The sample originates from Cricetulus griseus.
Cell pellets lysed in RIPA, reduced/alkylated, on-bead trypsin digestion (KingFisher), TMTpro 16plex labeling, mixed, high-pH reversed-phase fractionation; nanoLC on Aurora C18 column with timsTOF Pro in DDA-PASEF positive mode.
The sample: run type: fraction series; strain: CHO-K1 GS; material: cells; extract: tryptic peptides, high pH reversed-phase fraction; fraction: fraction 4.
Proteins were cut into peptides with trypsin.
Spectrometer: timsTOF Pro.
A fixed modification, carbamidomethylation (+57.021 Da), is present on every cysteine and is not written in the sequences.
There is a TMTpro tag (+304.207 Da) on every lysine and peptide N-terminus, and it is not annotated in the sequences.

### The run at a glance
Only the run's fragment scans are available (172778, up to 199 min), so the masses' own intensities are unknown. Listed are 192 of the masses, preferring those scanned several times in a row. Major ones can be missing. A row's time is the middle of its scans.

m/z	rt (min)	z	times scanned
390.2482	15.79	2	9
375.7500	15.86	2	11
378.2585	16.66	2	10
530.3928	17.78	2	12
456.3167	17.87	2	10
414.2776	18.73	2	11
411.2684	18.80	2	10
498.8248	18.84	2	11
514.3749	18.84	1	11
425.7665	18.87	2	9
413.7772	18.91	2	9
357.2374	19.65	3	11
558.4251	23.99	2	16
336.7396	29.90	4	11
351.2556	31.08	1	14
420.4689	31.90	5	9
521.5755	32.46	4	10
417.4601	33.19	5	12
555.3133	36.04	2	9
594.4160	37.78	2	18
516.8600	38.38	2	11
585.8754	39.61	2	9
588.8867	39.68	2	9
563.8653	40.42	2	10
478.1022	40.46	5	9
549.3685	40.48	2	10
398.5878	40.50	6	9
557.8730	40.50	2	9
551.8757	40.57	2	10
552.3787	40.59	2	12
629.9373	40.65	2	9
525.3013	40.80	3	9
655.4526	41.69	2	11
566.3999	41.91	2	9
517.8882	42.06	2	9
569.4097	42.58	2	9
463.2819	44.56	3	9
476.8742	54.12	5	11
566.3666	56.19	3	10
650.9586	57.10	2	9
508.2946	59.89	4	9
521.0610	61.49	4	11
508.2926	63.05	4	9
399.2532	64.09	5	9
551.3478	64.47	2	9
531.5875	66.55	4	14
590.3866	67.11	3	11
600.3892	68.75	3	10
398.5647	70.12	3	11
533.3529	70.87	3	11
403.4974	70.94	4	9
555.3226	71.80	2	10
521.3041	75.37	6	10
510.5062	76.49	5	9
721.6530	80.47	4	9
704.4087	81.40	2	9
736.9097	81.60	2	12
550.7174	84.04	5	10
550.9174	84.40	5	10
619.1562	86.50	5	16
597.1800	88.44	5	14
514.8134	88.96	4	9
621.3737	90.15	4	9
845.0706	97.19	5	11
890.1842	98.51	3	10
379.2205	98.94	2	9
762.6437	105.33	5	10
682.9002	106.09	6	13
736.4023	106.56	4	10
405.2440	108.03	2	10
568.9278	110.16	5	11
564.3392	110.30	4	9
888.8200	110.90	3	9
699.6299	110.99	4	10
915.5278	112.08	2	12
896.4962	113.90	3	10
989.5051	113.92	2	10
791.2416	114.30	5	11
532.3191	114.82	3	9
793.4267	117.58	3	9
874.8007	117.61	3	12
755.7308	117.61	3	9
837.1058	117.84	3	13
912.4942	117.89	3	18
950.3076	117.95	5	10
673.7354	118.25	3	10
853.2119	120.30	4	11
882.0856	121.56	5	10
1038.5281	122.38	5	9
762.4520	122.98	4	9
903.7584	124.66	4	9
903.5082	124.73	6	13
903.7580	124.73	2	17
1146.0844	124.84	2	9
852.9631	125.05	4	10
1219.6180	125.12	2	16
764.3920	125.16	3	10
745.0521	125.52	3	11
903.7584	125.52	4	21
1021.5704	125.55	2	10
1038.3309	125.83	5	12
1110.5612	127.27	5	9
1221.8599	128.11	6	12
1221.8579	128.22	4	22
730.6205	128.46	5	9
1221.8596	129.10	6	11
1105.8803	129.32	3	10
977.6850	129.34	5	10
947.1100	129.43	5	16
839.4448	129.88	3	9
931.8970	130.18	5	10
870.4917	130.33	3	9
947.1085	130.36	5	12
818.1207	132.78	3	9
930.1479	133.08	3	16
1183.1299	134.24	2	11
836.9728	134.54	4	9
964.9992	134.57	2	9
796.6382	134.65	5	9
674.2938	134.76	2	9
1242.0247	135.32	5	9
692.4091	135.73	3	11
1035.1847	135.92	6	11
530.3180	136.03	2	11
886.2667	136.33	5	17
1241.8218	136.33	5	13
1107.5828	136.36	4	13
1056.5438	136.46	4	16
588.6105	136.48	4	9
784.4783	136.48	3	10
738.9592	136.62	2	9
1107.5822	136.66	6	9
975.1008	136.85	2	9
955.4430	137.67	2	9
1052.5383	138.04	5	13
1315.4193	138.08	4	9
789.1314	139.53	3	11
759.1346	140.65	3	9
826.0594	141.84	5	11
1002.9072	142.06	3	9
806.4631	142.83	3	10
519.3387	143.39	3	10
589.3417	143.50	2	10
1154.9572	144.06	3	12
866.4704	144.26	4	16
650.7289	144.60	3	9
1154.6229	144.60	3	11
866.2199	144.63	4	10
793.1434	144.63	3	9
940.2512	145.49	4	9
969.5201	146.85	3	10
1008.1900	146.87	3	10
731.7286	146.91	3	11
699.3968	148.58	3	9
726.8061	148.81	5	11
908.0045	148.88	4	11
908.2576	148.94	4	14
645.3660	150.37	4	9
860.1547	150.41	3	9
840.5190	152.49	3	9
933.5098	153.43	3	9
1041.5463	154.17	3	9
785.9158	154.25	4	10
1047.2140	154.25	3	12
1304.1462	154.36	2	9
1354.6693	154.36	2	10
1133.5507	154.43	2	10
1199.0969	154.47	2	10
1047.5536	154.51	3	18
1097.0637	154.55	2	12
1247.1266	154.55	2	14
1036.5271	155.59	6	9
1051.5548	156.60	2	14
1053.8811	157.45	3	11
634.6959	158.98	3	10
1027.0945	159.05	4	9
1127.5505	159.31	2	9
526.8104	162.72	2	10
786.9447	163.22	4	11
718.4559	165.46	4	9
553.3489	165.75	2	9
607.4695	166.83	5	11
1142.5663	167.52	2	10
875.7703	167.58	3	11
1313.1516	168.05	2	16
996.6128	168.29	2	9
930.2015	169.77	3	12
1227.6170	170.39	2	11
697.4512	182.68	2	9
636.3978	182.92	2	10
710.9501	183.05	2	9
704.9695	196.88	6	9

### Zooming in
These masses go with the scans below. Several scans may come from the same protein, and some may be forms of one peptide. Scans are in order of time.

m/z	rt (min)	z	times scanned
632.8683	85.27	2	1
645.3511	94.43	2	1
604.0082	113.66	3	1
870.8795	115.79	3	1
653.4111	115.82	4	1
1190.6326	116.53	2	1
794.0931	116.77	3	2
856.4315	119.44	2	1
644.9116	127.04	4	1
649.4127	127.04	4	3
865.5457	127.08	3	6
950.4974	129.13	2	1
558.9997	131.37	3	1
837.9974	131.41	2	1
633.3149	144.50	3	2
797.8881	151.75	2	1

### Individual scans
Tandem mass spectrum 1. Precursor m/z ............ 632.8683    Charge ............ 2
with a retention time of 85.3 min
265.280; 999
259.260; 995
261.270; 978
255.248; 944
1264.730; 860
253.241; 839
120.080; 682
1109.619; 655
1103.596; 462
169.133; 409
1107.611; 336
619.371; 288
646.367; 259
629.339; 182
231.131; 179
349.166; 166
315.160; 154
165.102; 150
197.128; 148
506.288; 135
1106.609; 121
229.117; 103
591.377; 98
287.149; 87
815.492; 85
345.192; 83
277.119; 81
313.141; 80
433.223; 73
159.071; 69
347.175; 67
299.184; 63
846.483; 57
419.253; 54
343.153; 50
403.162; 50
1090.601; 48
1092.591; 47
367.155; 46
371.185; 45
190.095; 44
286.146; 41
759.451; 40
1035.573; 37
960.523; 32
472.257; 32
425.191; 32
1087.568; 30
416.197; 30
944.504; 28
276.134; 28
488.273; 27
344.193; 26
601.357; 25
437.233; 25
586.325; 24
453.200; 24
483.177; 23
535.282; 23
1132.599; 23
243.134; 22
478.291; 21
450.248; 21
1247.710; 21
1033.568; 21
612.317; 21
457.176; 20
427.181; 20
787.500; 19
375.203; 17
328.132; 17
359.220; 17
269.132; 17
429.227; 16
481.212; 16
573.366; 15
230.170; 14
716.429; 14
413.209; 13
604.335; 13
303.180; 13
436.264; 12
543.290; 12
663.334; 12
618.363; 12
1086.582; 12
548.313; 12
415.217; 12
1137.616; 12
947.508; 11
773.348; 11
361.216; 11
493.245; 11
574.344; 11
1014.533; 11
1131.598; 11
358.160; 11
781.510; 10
Interpretation: NSIPVFQR (fairly high, 90%)
Protein: Neutral alpha-glucosidase AB (Ganab, A0A8C2MU62)
Ions assigned: 1264.73: precursor, 120.08: Imm-F, 619.37: b3, 646.37: y5, 629.34: y5-NH3, 506.29: b2, 591.38: a3, 815.49: b5, 433.22: y3-NH3, 846.48: y7, 419.25: b1, 1090.60: b7, 286.15: y2-NH3, 759.45: y6, 488.27: b2-H2O, 601.36: b3-H2O, 478.29: a2, 450.25: y3, 787.50: a5, 716.43: b4, 303.18: y2

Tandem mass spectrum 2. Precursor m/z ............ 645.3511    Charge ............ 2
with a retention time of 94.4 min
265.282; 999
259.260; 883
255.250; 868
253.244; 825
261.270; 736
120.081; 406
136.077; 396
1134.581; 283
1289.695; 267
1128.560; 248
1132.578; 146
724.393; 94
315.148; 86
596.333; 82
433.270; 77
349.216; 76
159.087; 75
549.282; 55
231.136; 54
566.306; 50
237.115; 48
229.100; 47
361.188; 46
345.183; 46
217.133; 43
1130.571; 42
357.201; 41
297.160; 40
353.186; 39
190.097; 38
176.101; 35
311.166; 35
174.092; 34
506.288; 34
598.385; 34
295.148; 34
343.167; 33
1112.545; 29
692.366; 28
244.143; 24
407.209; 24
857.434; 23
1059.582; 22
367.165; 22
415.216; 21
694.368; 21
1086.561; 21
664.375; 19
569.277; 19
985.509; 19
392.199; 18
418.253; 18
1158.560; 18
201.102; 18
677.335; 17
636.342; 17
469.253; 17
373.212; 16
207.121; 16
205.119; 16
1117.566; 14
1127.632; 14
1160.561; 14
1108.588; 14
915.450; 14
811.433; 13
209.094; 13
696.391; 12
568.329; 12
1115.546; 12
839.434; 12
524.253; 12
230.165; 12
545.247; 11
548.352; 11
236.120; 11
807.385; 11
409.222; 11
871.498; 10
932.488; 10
Interpretation: GAYQPFFR (low, 40%) or other (low, 60%)
Protein: Neutral alpha-glucosidase AB (Ganab, A0A8C2MU62), if the peptide is right
Ions assigned: 120.08: Imm-F, 136.08: Imm-Y, 1289.70: precursor, 724.39: b4, 596.33: b3, 433.27: b2, 549.28: y4-NH3, 566.31: y4, 857.43: y6, 694.37: y5, 677.34: y5-NH3, 636.34: precursor-H2O^2, 469.25: y3

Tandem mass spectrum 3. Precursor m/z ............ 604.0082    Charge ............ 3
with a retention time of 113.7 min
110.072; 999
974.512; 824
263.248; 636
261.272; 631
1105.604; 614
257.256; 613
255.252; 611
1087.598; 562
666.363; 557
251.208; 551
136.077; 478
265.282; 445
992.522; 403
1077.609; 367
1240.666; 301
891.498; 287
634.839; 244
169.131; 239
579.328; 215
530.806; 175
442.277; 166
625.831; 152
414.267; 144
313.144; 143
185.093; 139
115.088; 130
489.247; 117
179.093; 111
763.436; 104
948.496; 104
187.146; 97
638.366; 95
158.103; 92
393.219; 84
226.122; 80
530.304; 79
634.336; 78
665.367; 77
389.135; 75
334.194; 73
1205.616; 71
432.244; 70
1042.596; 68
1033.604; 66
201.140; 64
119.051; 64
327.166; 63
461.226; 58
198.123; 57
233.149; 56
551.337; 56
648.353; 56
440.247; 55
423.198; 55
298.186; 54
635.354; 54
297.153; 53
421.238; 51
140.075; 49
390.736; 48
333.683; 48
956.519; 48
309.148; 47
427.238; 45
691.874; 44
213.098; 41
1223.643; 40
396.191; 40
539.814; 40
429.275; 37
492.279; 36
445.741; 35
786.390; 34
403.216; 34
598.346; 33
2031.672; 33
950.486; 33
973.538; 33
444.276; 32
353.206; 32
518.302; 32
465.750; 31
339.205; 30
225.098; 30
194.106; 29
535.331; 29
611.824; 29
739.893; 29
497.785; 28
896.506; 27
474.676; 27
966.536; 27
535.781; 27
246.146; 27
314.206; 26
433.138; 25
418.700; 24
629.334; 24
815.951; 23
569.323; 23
Interpretation: HHSPQTLYLPVTL (high, 99%)
Protein: Neutral alpha-glucosidase AB (Ganab, A0A8C2MU62)
Ions assigned: 110.07: Imm-H, 974.51: b6-H2O, 1105.60: b7, 1087.60: b7-H2O, 666.36: b3, 136.08: Imm-Y, 992.52: b6, 1077.61: a7, 634.84: b8^2, 579.33: b2, 442.28: b1, 625.83: b8-H2O^2, 638.37: a3, 327.17: PQT internal, 233.15: y2, 551.34: a2, 648.35: b3-H2O, 440.25: PQTL internal, 333.68: b3^2, 429.28: y4, 598.35: precursor-NH3^3, 739.89: b10^2, 314.21: y3-H2O

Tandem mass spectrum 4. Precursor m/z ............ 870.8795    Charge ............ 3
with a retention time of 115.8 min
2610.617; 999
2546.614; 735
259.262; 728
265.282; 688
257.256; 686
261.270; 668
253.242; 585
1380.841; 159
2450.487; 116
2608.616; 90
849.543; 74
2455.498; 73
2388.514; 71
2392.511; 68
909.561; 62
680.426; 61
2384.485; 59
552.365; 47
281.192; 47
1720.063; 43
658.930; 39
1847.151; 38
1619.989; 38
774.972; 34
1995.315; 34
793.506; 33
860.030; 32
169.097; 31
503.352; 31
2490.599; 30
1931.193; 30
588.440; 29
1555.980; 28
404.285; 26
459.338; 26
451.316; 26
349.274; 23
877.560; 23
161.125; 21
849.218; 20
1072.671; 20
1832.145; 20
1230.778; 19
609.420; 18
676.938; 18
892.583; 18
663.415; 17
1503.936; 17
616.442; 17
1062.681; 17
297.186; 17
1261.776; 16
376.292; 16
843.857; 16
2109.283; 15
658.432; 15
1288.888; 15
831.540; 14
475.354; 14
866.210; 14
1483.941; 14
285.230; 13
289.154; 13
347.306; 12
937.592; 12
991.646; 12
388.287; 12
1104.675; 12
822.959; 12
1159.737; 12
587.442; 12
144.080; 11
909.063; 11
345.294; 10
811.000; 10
Interpretation: VVIM(+15.99)GAGKPAAVVLQTK (fairly high, 90%)
Protein: Neutral alpha-glucosidase AB (Ganab, A0A8C2MU62)
Ions assigned: 2610.62: precursor, 1380.84: b8, 849.54: precursor-CH4SO^3, 909.56: b13^2, 680.43: y3, 552.37: y2, 1619.99: b11, 774.97: b10^2, 793.51: y4, 860.03: b12^2, 503.35: b2, 1931.19: b14, 588.44: a3, 1555.98: b11-CH4SO, 404.29: b1, 451.32: y1, 1230.78: y9, 892.58: y5, 616.44: b3, 1062.68: y7, 376.29: a1, 475.35: a2, 991.65: y6

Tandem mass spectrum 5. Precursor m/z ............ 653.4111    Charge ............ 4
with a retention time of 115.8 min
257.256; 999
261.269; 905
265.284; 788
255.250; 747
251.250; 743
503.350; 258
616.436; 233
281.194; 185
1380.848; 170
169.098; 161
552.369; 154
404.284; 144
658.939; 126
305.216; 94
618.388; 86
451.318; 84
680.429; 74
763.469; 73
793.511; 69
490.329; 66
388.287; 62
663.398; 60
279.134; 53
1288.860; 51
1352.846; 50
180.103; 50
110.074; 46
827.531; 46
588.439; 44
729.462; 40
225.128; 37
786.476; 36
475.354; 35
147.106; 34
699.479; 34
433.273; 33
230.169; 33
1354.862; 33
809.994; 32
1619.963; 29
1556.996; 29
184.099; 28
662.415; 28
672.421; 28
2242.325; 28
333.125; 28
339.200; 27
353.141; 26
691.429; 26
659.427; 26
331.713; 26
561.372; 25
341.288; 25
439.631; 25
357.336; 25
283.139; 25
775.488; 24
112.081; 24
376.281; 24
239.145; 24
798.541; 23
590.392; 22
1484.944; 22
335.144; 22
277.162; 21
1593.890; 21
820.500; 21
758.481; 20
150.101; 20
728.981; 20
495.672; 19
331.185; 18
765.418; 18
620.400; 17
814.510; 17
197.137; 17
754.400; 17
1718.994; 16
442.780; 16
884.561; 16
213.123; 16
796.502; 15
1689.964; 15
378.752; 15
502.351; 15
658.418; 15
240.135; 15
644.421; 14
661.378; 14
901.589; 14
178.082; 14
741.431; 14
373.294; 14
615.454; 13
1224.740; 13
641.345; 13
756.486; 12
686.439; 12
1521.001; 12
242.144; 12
Same neutral mass as scan 4, in a different charge state and at about the same time. Shared peaks include that scan's b2, b3, b8, b11, y1, y2, y3 and y4.
Interpretation: VVIM(+15.99)GAGKPAAVVLQTK (high, 99%)
Protein: Neutral alpha-glucosidase AB (Ganab, A0A8C2MU62)
Ions assigned: 503.35: b2, 616.44: b3, 1380.85: b8, 552.37: y2, 404.28: b1, 305.22: intact tag, 451.32: y1, 680.43: y3, 763.47: b4, 793.51: y4, 663.40: y3-NH3, 827.53: b6-CH4SO, 588.44: a3, 475.35: a2, 1619.96: b11, 662.42: y3-H2O, 331.71: y3-H2O^2, 775.49: y4-H2O, 376.28: a1, 1484.94: b10-CH4SO, 820.50: b5

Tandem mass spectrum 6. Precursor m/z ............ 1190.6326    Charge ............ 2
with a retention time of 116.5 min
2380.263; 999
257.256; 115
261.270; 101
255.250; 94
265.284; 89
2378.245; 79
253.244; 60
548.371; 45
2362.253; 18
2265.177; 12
Interpretation: QFSFSGNTLVSSSADPK (low, 60%) or other (low, 40%)
Protein: Neutral alpha-glucosidase AB (Ganab, A0A8C2MU62), if the peptide is right
Ions assigned: 2380.26: precursor, 548.37: y2

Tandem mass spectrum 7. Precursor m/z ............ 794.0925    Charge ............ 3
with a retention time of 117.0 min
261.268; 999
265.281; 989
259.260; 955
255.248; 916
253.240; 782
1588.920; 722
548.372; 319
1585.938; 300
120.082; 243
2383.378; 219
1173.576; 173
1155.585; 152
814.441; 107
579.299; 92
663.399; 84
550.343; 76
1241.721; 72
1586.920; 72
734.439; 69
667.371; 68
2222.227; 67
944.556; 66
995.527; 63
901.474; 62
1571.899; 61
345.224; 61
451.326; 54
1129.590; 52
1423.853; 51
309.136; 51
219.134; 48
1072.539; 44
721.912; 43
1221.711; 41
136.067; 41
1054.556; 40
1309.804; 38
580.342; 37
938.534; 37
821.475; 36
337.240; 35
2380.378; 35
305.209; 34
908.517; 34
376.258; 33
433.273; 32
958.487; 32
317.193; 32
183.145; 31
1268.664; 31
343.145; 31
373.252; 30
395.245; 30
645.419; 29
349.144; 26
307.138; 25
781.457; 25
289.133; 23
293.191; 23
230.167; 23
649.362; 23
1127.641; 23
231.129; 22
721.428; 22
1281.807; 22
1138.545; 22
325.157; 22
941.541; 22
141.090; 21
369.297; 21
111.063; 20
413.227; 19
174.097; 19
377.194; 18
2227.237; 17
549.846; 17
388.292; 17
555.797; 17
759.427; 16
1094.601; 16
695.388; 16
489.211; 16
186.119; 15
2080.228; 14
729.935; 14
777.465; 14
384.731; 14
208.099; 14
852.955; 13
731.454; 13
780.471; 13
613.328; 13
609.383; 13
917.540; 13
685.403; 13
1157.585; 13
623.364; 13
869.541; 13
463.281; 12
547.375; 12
Interpretation: QFSFSGNTLVSSSADPK (high, 99%)
Protein: Neutral alpha-glucosidase AB (Ganab, A0A8C2MU62)
Ions assigned: 548.37: y2, 120.08: Imm-F, 1173.58: b8, 1155.59: b8-H2O, 814.44: b4, 663.40: y3, 734.44: y4, 667.37: b3, 995.53: y7, 901.47: b5, 451.33: y1, 1072.54: b7, 580.34: b2, 821.48: y5, 433.27: b1, 958.49: b6, 1268.66: b9-H2O, 649.36: b3-H2O, 1094.60: y8

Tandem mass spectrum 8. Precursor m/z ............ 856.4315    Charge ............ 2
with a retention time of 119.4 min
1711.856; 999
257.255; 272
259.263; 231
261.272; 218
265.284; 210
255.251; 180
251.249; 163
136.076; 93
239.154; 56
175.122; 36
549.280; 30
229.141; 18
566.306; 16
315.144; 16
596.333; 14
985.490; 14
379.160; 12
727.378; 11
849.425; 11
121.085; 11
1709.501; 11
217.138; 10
Interpretation: YQMGAYQPFFR (fairly high, 85%) or other (very low, 15%)
Protein: Neutral alpha-glucosidase AB (Ganab, A0A8C2MU62)
Ions assigned: 1711.86: precursor, 136.08: Imm-Y, 175.12: y1, 549.28: y4-NH3, 566.31: y4, 596.33: b2, 985.49: y8, 727.38: b3

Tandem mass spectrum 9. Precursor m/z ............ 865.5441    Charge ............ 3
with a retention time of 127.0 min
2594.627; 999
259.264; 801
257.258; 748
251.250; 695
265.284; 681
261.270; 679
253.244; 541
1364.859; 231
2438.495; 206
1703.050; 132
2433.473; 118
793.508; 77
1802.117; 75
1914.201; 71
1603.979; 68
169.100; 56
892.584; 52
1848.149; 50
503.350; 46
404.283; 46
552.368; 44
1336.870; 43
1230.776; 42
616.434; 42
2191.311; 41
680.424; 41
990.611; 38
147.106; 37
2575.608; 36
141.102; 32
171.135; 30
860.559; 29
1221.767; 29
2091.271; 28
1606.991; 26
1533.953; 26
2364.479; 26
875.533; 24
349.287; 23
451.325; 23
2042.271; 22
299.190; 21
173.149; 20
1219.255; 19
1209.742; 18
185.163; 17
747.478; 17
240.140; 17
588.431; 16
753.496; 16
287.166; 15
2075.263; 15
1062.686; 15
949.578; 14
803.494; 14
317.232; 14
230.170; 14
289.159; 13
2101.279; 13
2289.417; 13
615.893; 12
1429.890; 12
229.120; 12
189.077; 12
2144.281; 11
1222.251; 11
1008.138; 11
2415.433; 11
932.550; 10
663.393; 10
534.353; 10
Relative to scan 5, this peptide measures about 16.00 Da lighter. Recurring here: scan 5's b1, b2, b3, y1, y2, y3 and y4. Shifted by that mass: that scan's b4 to 747.48, b8 to 1364.86, b11 to 1603.98.
Interpretation: VVIMGAGKPAAVVLQTK (high, 99%)
Protein: Neutral alpha-glucosidase AB (Ganab, A0A8C2MU62)
Ions assigned: 2594.63: precursor, 1364.86: b8, 1703.05: b12, 793.51: y4, 1802.12: b13, 1603.98: b11, 892.58: y5, 1848.15: y13, 503.35: b2, 404.28: b1, 552.37: y2, 1230.78: y9, 616.43: b3, 680.42: y3, 860.56: y11^2, 875.53: b6, 451.33: y1, 747.48: b4, 588.43: a3, 2075.26: y15-NH3, 1062.69: y7, 949.58: b14-NH3^2, 615.89: y9^2, 2144.28: b16, 932.55: b7, 663.39: y3-NH3, 534.35: y2-H2O

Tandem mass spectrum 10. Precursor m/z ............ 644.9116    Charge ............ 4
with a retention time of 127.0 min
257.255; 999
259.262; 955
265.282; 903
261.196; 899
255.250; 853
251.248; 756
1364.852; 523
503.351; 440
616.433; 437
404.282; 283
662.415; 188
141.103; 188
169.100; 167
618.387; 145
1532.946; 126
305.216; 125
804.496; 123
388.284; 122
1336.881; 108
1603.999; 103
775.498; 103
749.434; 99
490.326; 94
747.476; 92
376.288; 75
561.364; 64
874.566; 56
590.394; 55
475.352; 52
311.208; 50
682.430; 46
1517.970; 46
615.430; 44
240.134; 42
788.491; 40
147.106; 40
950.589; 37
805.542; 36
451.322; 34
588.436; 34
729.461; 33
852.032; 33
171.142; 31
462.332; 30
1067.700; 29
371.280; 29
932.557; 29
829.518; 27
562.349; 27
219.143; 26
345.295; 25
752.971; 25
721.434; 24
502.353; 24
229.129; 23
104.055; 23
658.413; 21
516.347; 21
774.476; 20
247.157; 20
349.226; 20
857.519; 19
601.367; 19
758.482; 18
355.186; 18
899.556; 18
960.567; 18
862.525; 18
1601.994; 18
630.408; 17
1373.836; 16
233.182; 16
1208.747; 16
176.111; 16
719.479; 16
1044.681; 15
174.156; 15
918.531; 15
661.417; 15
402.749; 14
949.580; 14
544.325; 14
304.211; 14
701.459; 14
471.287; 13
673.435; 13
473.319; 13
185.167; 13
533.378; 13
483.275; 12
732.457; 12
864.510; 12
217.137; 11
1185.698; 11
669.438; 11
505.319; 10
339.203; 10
Against scan 9, the neutral mass is about 17.99 Da lighter. Recurring here: that scan's b1, b2, b3, b4, b7, b8 and y1. Shifted by that mass: that scan's y3 to 662.42, y4 to 775.50, y7 to 1044.68.
Interpretation: VVIMGAGKPAAVVLQT(-18.01)K (fairly high, 90%)
Protein: Neutral alpha-glucosidase AB (Ganab, A0A8C2MU62)
Ions assigned: 1364.85: b8, 503.35: b2, 616.43: b3, 404.28: b1, 662.42: y3, 618.39: GAGK internal, 1532.95: b10, 305.22: intact tag, 804.50: b5, 775.50: y4, 747.48: b4, 376.29: a1, 561.36: AGK internal, 874.57: y5, 475.35: a2, 240.13: PAA internal, 451.32: y1, 588.44: a3, 729.46: b4-H2O, 852.03: b12^2, 932.56: b7, 104.06: Imm-M, 516.35: y2-H2O, 857.52: b6-H2O, 719.48: a4, 1044.68: y7, 339.20: PAAV internal

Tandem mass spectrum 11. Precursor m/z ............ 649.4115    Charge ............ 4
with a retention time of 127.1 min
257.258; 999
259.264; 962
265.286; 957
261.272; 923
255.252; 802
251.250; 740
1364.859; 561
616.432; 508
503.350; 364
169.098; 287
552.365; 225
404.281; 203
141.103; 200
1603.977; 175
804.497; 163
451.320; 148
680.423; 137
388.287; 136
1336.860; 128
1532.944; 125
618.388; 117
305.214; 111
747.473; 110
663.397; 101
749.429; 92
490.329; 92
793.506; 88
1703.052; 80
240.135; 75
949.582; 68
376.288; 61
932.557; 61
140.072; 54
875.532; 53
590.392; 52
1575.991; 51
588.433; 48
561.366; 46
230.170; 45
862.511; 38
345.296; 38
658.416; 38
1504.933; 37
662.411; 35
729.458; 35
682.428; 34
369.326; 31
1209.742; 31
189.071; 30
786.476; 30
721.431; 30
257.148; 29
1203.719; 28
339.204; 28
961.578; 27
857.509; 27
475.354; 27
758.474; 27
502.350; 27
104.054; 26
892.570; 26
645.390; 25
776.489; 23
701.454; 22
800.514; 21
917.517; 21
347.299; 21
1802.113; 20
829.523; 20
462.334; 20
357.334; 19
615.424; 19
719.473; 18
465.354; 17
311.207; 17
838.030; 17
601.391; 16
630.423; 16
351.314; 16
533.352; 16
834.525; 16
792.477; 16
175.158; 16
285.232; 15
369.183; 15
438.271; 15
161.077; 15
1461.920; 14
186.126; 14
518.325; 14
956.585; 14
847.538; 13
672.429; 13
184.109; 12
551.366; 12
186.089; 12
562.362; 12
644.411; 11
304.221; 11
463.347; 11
The same neutral mass as scan 9, at another charge and at about the same time. The peaks in common include scan 9's b11, b12, b13, y1, y2, y3, y4 and y5.
Interpretation: VVIMGAGKPAAVVLQTK (high, 99%)
Protein: Neutral alpha-glucosidase AB (Ganab, A0A8C2MU62)
Ions assigned: 1364.86: b8, 616.43: b3, 503.35: b2, 552.37: y2, 404.28: b1, 1603.98: b11, 804.50: b5, 451.32: y1, 680.42: y3, 1336.86: a8, 1532.94: b10, 618.39: GAGK internal, 305.21: intact tag, 747.47: b4, 663.40: y3-NH3, 793.51: y4, 1703.05: b12, 240.14: PAA internal, 949.58: b14-NH3^2, 376.29: a1, 932.56: b7, 875.53: b6, 1575.99: a11, 588.43: a3, 561.37: AGK internal, 658.42: AGKP internal, 662.41: y3-H2O, 729.46: b4-H2O, 786.48: b5-H2O, 339.20: PAAV internal, 475.35: a2, 104.05: Imm-M, 892.57: y5, 776.49: y4-NH3, 1802.11: b13, 438.27: PAAVV internal, 1461.92: b9, 847.54: a6

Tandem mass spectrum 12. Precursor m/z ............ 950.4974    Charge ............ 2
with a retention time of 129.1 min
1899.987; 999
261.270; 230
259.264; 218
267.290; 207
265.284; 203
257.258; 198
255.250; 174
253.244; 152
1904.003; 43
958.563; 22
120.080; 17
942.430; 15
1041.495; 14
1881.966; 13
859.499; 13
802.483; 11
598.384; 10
Interpretation: SFCGADVGGFFK (fairly high, 90%)
Protein: Neutral alpha-glucosidase AB (Ganab, A0A8C2MU62)
Ions assigned: 1899.99: precursor, 958.56: y6, 120.08: Imm-F, 942.43: b6, 1041.50: b7, 859.50: y5, 802.48: y4, 598.38: y2

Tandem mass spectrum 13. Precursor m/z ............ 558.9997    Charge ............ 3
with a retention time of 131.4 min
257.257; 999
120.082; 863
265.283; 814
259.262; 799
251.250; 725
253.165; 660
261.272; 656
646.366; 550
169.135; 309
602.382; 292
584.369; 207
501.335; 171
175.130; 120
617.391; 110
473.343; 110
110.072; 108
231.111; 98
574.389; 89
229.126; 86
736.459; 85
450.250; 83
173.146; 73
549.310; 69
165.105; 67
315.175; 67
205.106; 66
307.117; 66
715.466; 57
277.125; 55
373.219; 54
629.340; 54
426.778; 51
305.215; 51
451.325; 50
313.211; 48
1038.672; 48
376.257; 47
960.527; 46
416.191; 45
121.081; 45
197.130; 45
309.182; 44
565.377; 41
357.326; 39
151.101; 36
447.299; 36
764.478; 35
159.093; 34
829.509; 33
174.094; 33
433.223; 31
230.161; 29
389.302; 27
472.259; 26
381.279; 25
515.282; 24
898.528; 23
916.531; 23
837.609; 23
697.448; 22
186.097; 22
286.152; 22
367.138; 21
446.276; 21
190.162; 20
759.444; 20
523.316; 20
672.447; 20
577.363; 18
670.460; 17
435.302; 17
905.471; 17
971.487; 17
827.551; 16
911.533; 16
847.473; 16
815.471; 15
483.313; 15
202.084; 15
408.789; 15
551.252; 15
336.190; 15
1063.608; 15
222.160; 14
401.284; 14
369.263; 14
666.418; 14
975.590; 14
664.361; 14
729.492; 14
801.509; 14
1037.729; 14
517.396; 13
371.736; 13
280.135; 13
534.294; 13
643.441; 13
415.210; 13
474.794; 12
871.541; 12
Relative to scan 1, this peptide measures about 410.26 Da heavier. Recurring here: scan 1's y3, y5 and y6. Moved by the same mass: scan 1's b1 to 829.51 (b5 here), b2 to 916.53 (b6 here).
Interpretation: PVTLNSIPVFQR (high, 99%)
Protein: Neutral alpha-glucosidase AB (Ganab, A0A8C2MU62)
Ions assigned: 120.08: Imm-F, 646.37: y5, 602.38: b3, 584.37: b3-H2O, 501.34: b2, 473.34: a2, 574.39: a3, 450.25: y3, 549.31: y4, 315.18: y5-NH3^2, 715.47: b4, 629.34: y5-NH3, 305.22: intact tag, 960.53: y8, 829.51: b5, 433.22: y3-NH3, 898.53: b6-H2O, 916.53: b6, 697.45: b4-H2O, 286.15: y2-NH3, 759.44: y6, 801.51: a5

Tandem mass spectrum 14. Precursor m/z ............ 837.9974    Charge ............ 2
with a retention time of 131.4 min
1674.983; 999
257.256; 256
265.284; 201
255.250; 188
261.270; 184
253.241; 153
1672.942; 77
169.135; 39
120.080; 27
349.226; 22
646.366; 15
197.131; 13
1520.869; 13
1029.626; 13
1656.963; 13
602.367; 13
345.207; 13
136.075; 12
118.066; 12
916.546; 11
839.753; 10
Compared with scan 1, this peptide measures about 410.26 Da heavier. The peaks in common include that scan's y5. Moved by the same mass: that scan's b2 to 916.55 (b6 here), b3 to 1029.63 (b7 here).
Interpretation: PVTLNSIPVFQR (low, 60%) or other (low, 40%)
Protein: Neutral alpha-glucosidase AB (Ganab, A0A8C2MU62), if the peptide is right
Ions assigned: 1674.98: precursor, 120.08: Imm-F, 646.37: y5, 1029.63: b7, 916.55: b6

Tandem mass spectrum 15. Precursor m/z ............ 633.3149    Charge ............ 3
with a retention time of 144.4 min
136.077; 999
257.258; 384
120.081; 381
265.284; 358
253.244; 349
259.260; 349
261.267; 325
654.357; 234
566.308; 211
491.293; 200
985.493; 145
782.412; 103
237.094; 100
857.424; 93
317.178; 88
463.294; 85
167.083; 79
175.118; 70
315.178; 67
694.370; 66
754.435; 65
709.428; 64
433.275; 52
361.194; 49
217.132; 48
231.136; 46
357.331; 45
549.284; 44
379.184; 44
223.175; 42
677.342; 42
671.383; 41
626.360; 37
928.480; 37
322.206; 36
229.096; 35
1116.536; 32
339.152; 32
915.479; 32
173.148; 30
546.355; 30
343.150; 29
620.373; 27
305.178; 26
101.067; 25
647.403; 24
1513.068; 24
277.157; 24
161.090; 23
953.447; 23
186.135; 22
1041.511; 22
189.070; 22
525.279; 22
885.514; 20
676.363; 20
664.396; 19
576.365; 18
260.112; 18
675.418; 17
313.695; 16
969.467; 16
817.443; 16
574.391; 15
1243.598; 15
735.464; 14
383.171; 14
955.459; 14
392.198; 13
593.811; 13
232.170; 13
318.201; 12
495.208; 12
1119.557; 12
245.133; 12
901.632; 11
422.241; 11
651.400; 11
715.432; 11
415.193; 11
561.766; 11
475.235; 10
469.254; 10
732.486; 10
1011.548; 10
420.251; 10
Relative to scan 8, the neutral mass is about 186.07 Da heavier. Shared peaks include that scan's y1, y4 and y8. Shifted by that mass: scan 8's b2 to 782.41 (b3 here).
Interpretation: WYQMGAYQPFFR (high, 99%)
Protein: Neutral alpha-glucosidase AB (Ganab, A0A8C2MU62)
Ions assigned: 136.08: Imm-Y, 120.08: Imm-F, 654.36: b2, 566.31: y4, 491.29: b1, 985.49: y8, 782.41: b3, 857.42: y6, 463.29: a1, 175.12: y1, 694.37: y5, 754.44: a3, 549.28: y4-NH3, 677.34: y5-NH3, 626.36: a2, 928.48: y7, 1116.54: y9, 953.45: b5-NH3, 1041.51: b6, 189.07: MG internal, 392.20: PFF internal, 469.25: y3

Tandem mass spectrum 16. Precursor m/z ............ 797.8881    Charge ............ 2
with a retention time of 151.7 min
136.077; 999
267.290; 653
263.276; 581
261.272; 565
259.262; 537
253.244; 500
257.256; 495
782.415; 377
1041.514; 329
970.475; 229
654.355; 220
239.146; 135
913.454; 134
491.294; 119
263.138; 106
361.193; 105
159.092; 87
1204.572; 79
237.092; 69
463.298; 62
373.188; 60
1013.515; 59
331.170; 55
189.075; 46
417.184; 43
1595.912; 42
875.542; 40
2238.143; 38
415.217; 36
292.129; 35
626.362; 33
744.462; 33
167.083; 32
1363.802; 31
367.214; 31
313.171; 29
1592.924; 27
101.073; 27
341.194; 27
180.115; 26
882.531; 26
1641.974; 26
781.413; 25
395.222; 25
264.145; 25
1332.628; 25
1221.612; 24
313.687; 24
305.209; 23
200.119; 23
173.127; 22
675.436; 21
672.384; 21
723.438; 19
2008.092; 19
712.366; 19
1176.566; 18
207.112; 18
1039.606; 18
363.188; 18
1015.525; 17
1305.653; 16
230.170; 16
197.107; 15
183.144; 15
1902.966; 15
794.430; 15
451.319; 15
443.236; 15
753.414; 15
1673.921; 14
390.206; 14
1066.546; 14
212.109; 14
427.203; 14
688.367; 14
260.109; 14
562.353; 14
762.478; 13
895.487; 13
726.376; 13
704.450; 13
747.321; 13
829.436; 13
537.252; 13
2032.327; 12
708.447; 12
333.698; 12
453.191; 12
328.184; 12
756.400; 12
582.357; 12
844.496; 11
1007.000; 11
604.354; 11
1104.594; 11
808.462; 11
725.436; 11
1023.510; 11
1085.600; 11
Compared with scan 15, this peptide measures about 303.16 Da lighter. Shared peaks include that scan's b1, b2, b3 and b6.
Interpretation: WYQMGAYQPF (high, 99%)
Protein: Neutral alpha-glucosidase AB (Ganab, A0A8C2MU62)
Ions assigned: 136.08: Imm-Y, 782.42: b3, 1041.51: b6, 970.48: b5, 654.36: b2, 913.45: b4, 491.29: b1, 263.14: y2, 159.09: Imm-W, 1204.57: b7, 463.30: a1, 373.19: y3-H2O, 1013.52: a6, 292.13: GAY internal, 626.36: a2, 1332.63: b8, 1023.51: b6-H2O

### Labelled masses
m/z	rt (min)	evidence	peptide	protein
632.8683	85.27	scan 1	NSIPVFQR	Ganab
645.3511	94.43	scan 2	GAYQPFFR (only a guess)	Ganab, if the peptide is right
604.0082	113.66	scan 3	HHSPQTLYLPVTL	Ganab
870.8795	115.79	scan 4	VVIM(+15.99)GAGKPAAVVLQTK	Ganab
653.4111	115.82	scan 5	VVIM(+15.99)GAGKPAAVVLQTK	Ganab
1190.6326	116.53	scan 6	QFSFSGNTLVSSSADPK (uncertain)	Ganab, if the peptide is right
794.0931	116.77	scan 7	QFSFSGNTLVSSSADPK	Ganab
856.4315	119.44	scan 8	YQMGAYQPFFR	Ganab
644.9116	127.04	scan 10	VVIMGAGKPAAVVLQT(-18.01)K	Ganab
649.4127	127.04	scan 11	VVIMGAGKPAAVVLQTK	Ganab
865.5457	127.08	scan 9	VVIMGAGKPAAVVLQTK	Ganab
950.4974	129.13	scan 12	SFCGADVGGFFK	Ganab
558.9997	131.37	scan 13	PVTLNSIPVFQR	Ganab
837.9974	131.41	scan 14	PVTLNSIPVFQR (uncertain)	Ganab, if the peptide is right
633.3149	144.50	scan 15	WYQMGAYQPFFR	Ganab
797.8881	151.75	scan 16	WYQMGAYQPF	Ganab

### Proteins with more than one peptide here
- Scans 1, 3, 4, 5, 7, 8, 9, 10, 11, 12, 13, 15 and 16: 9 peptides of Neutral alpha-glucosidase AB (Ganab, A0A8C2MU62). These scans cover residues 664-675, 685-696, 807-827, 886-902 and 914-930 of its 966 residues. Scans 2, 6 and 14 may belong here too.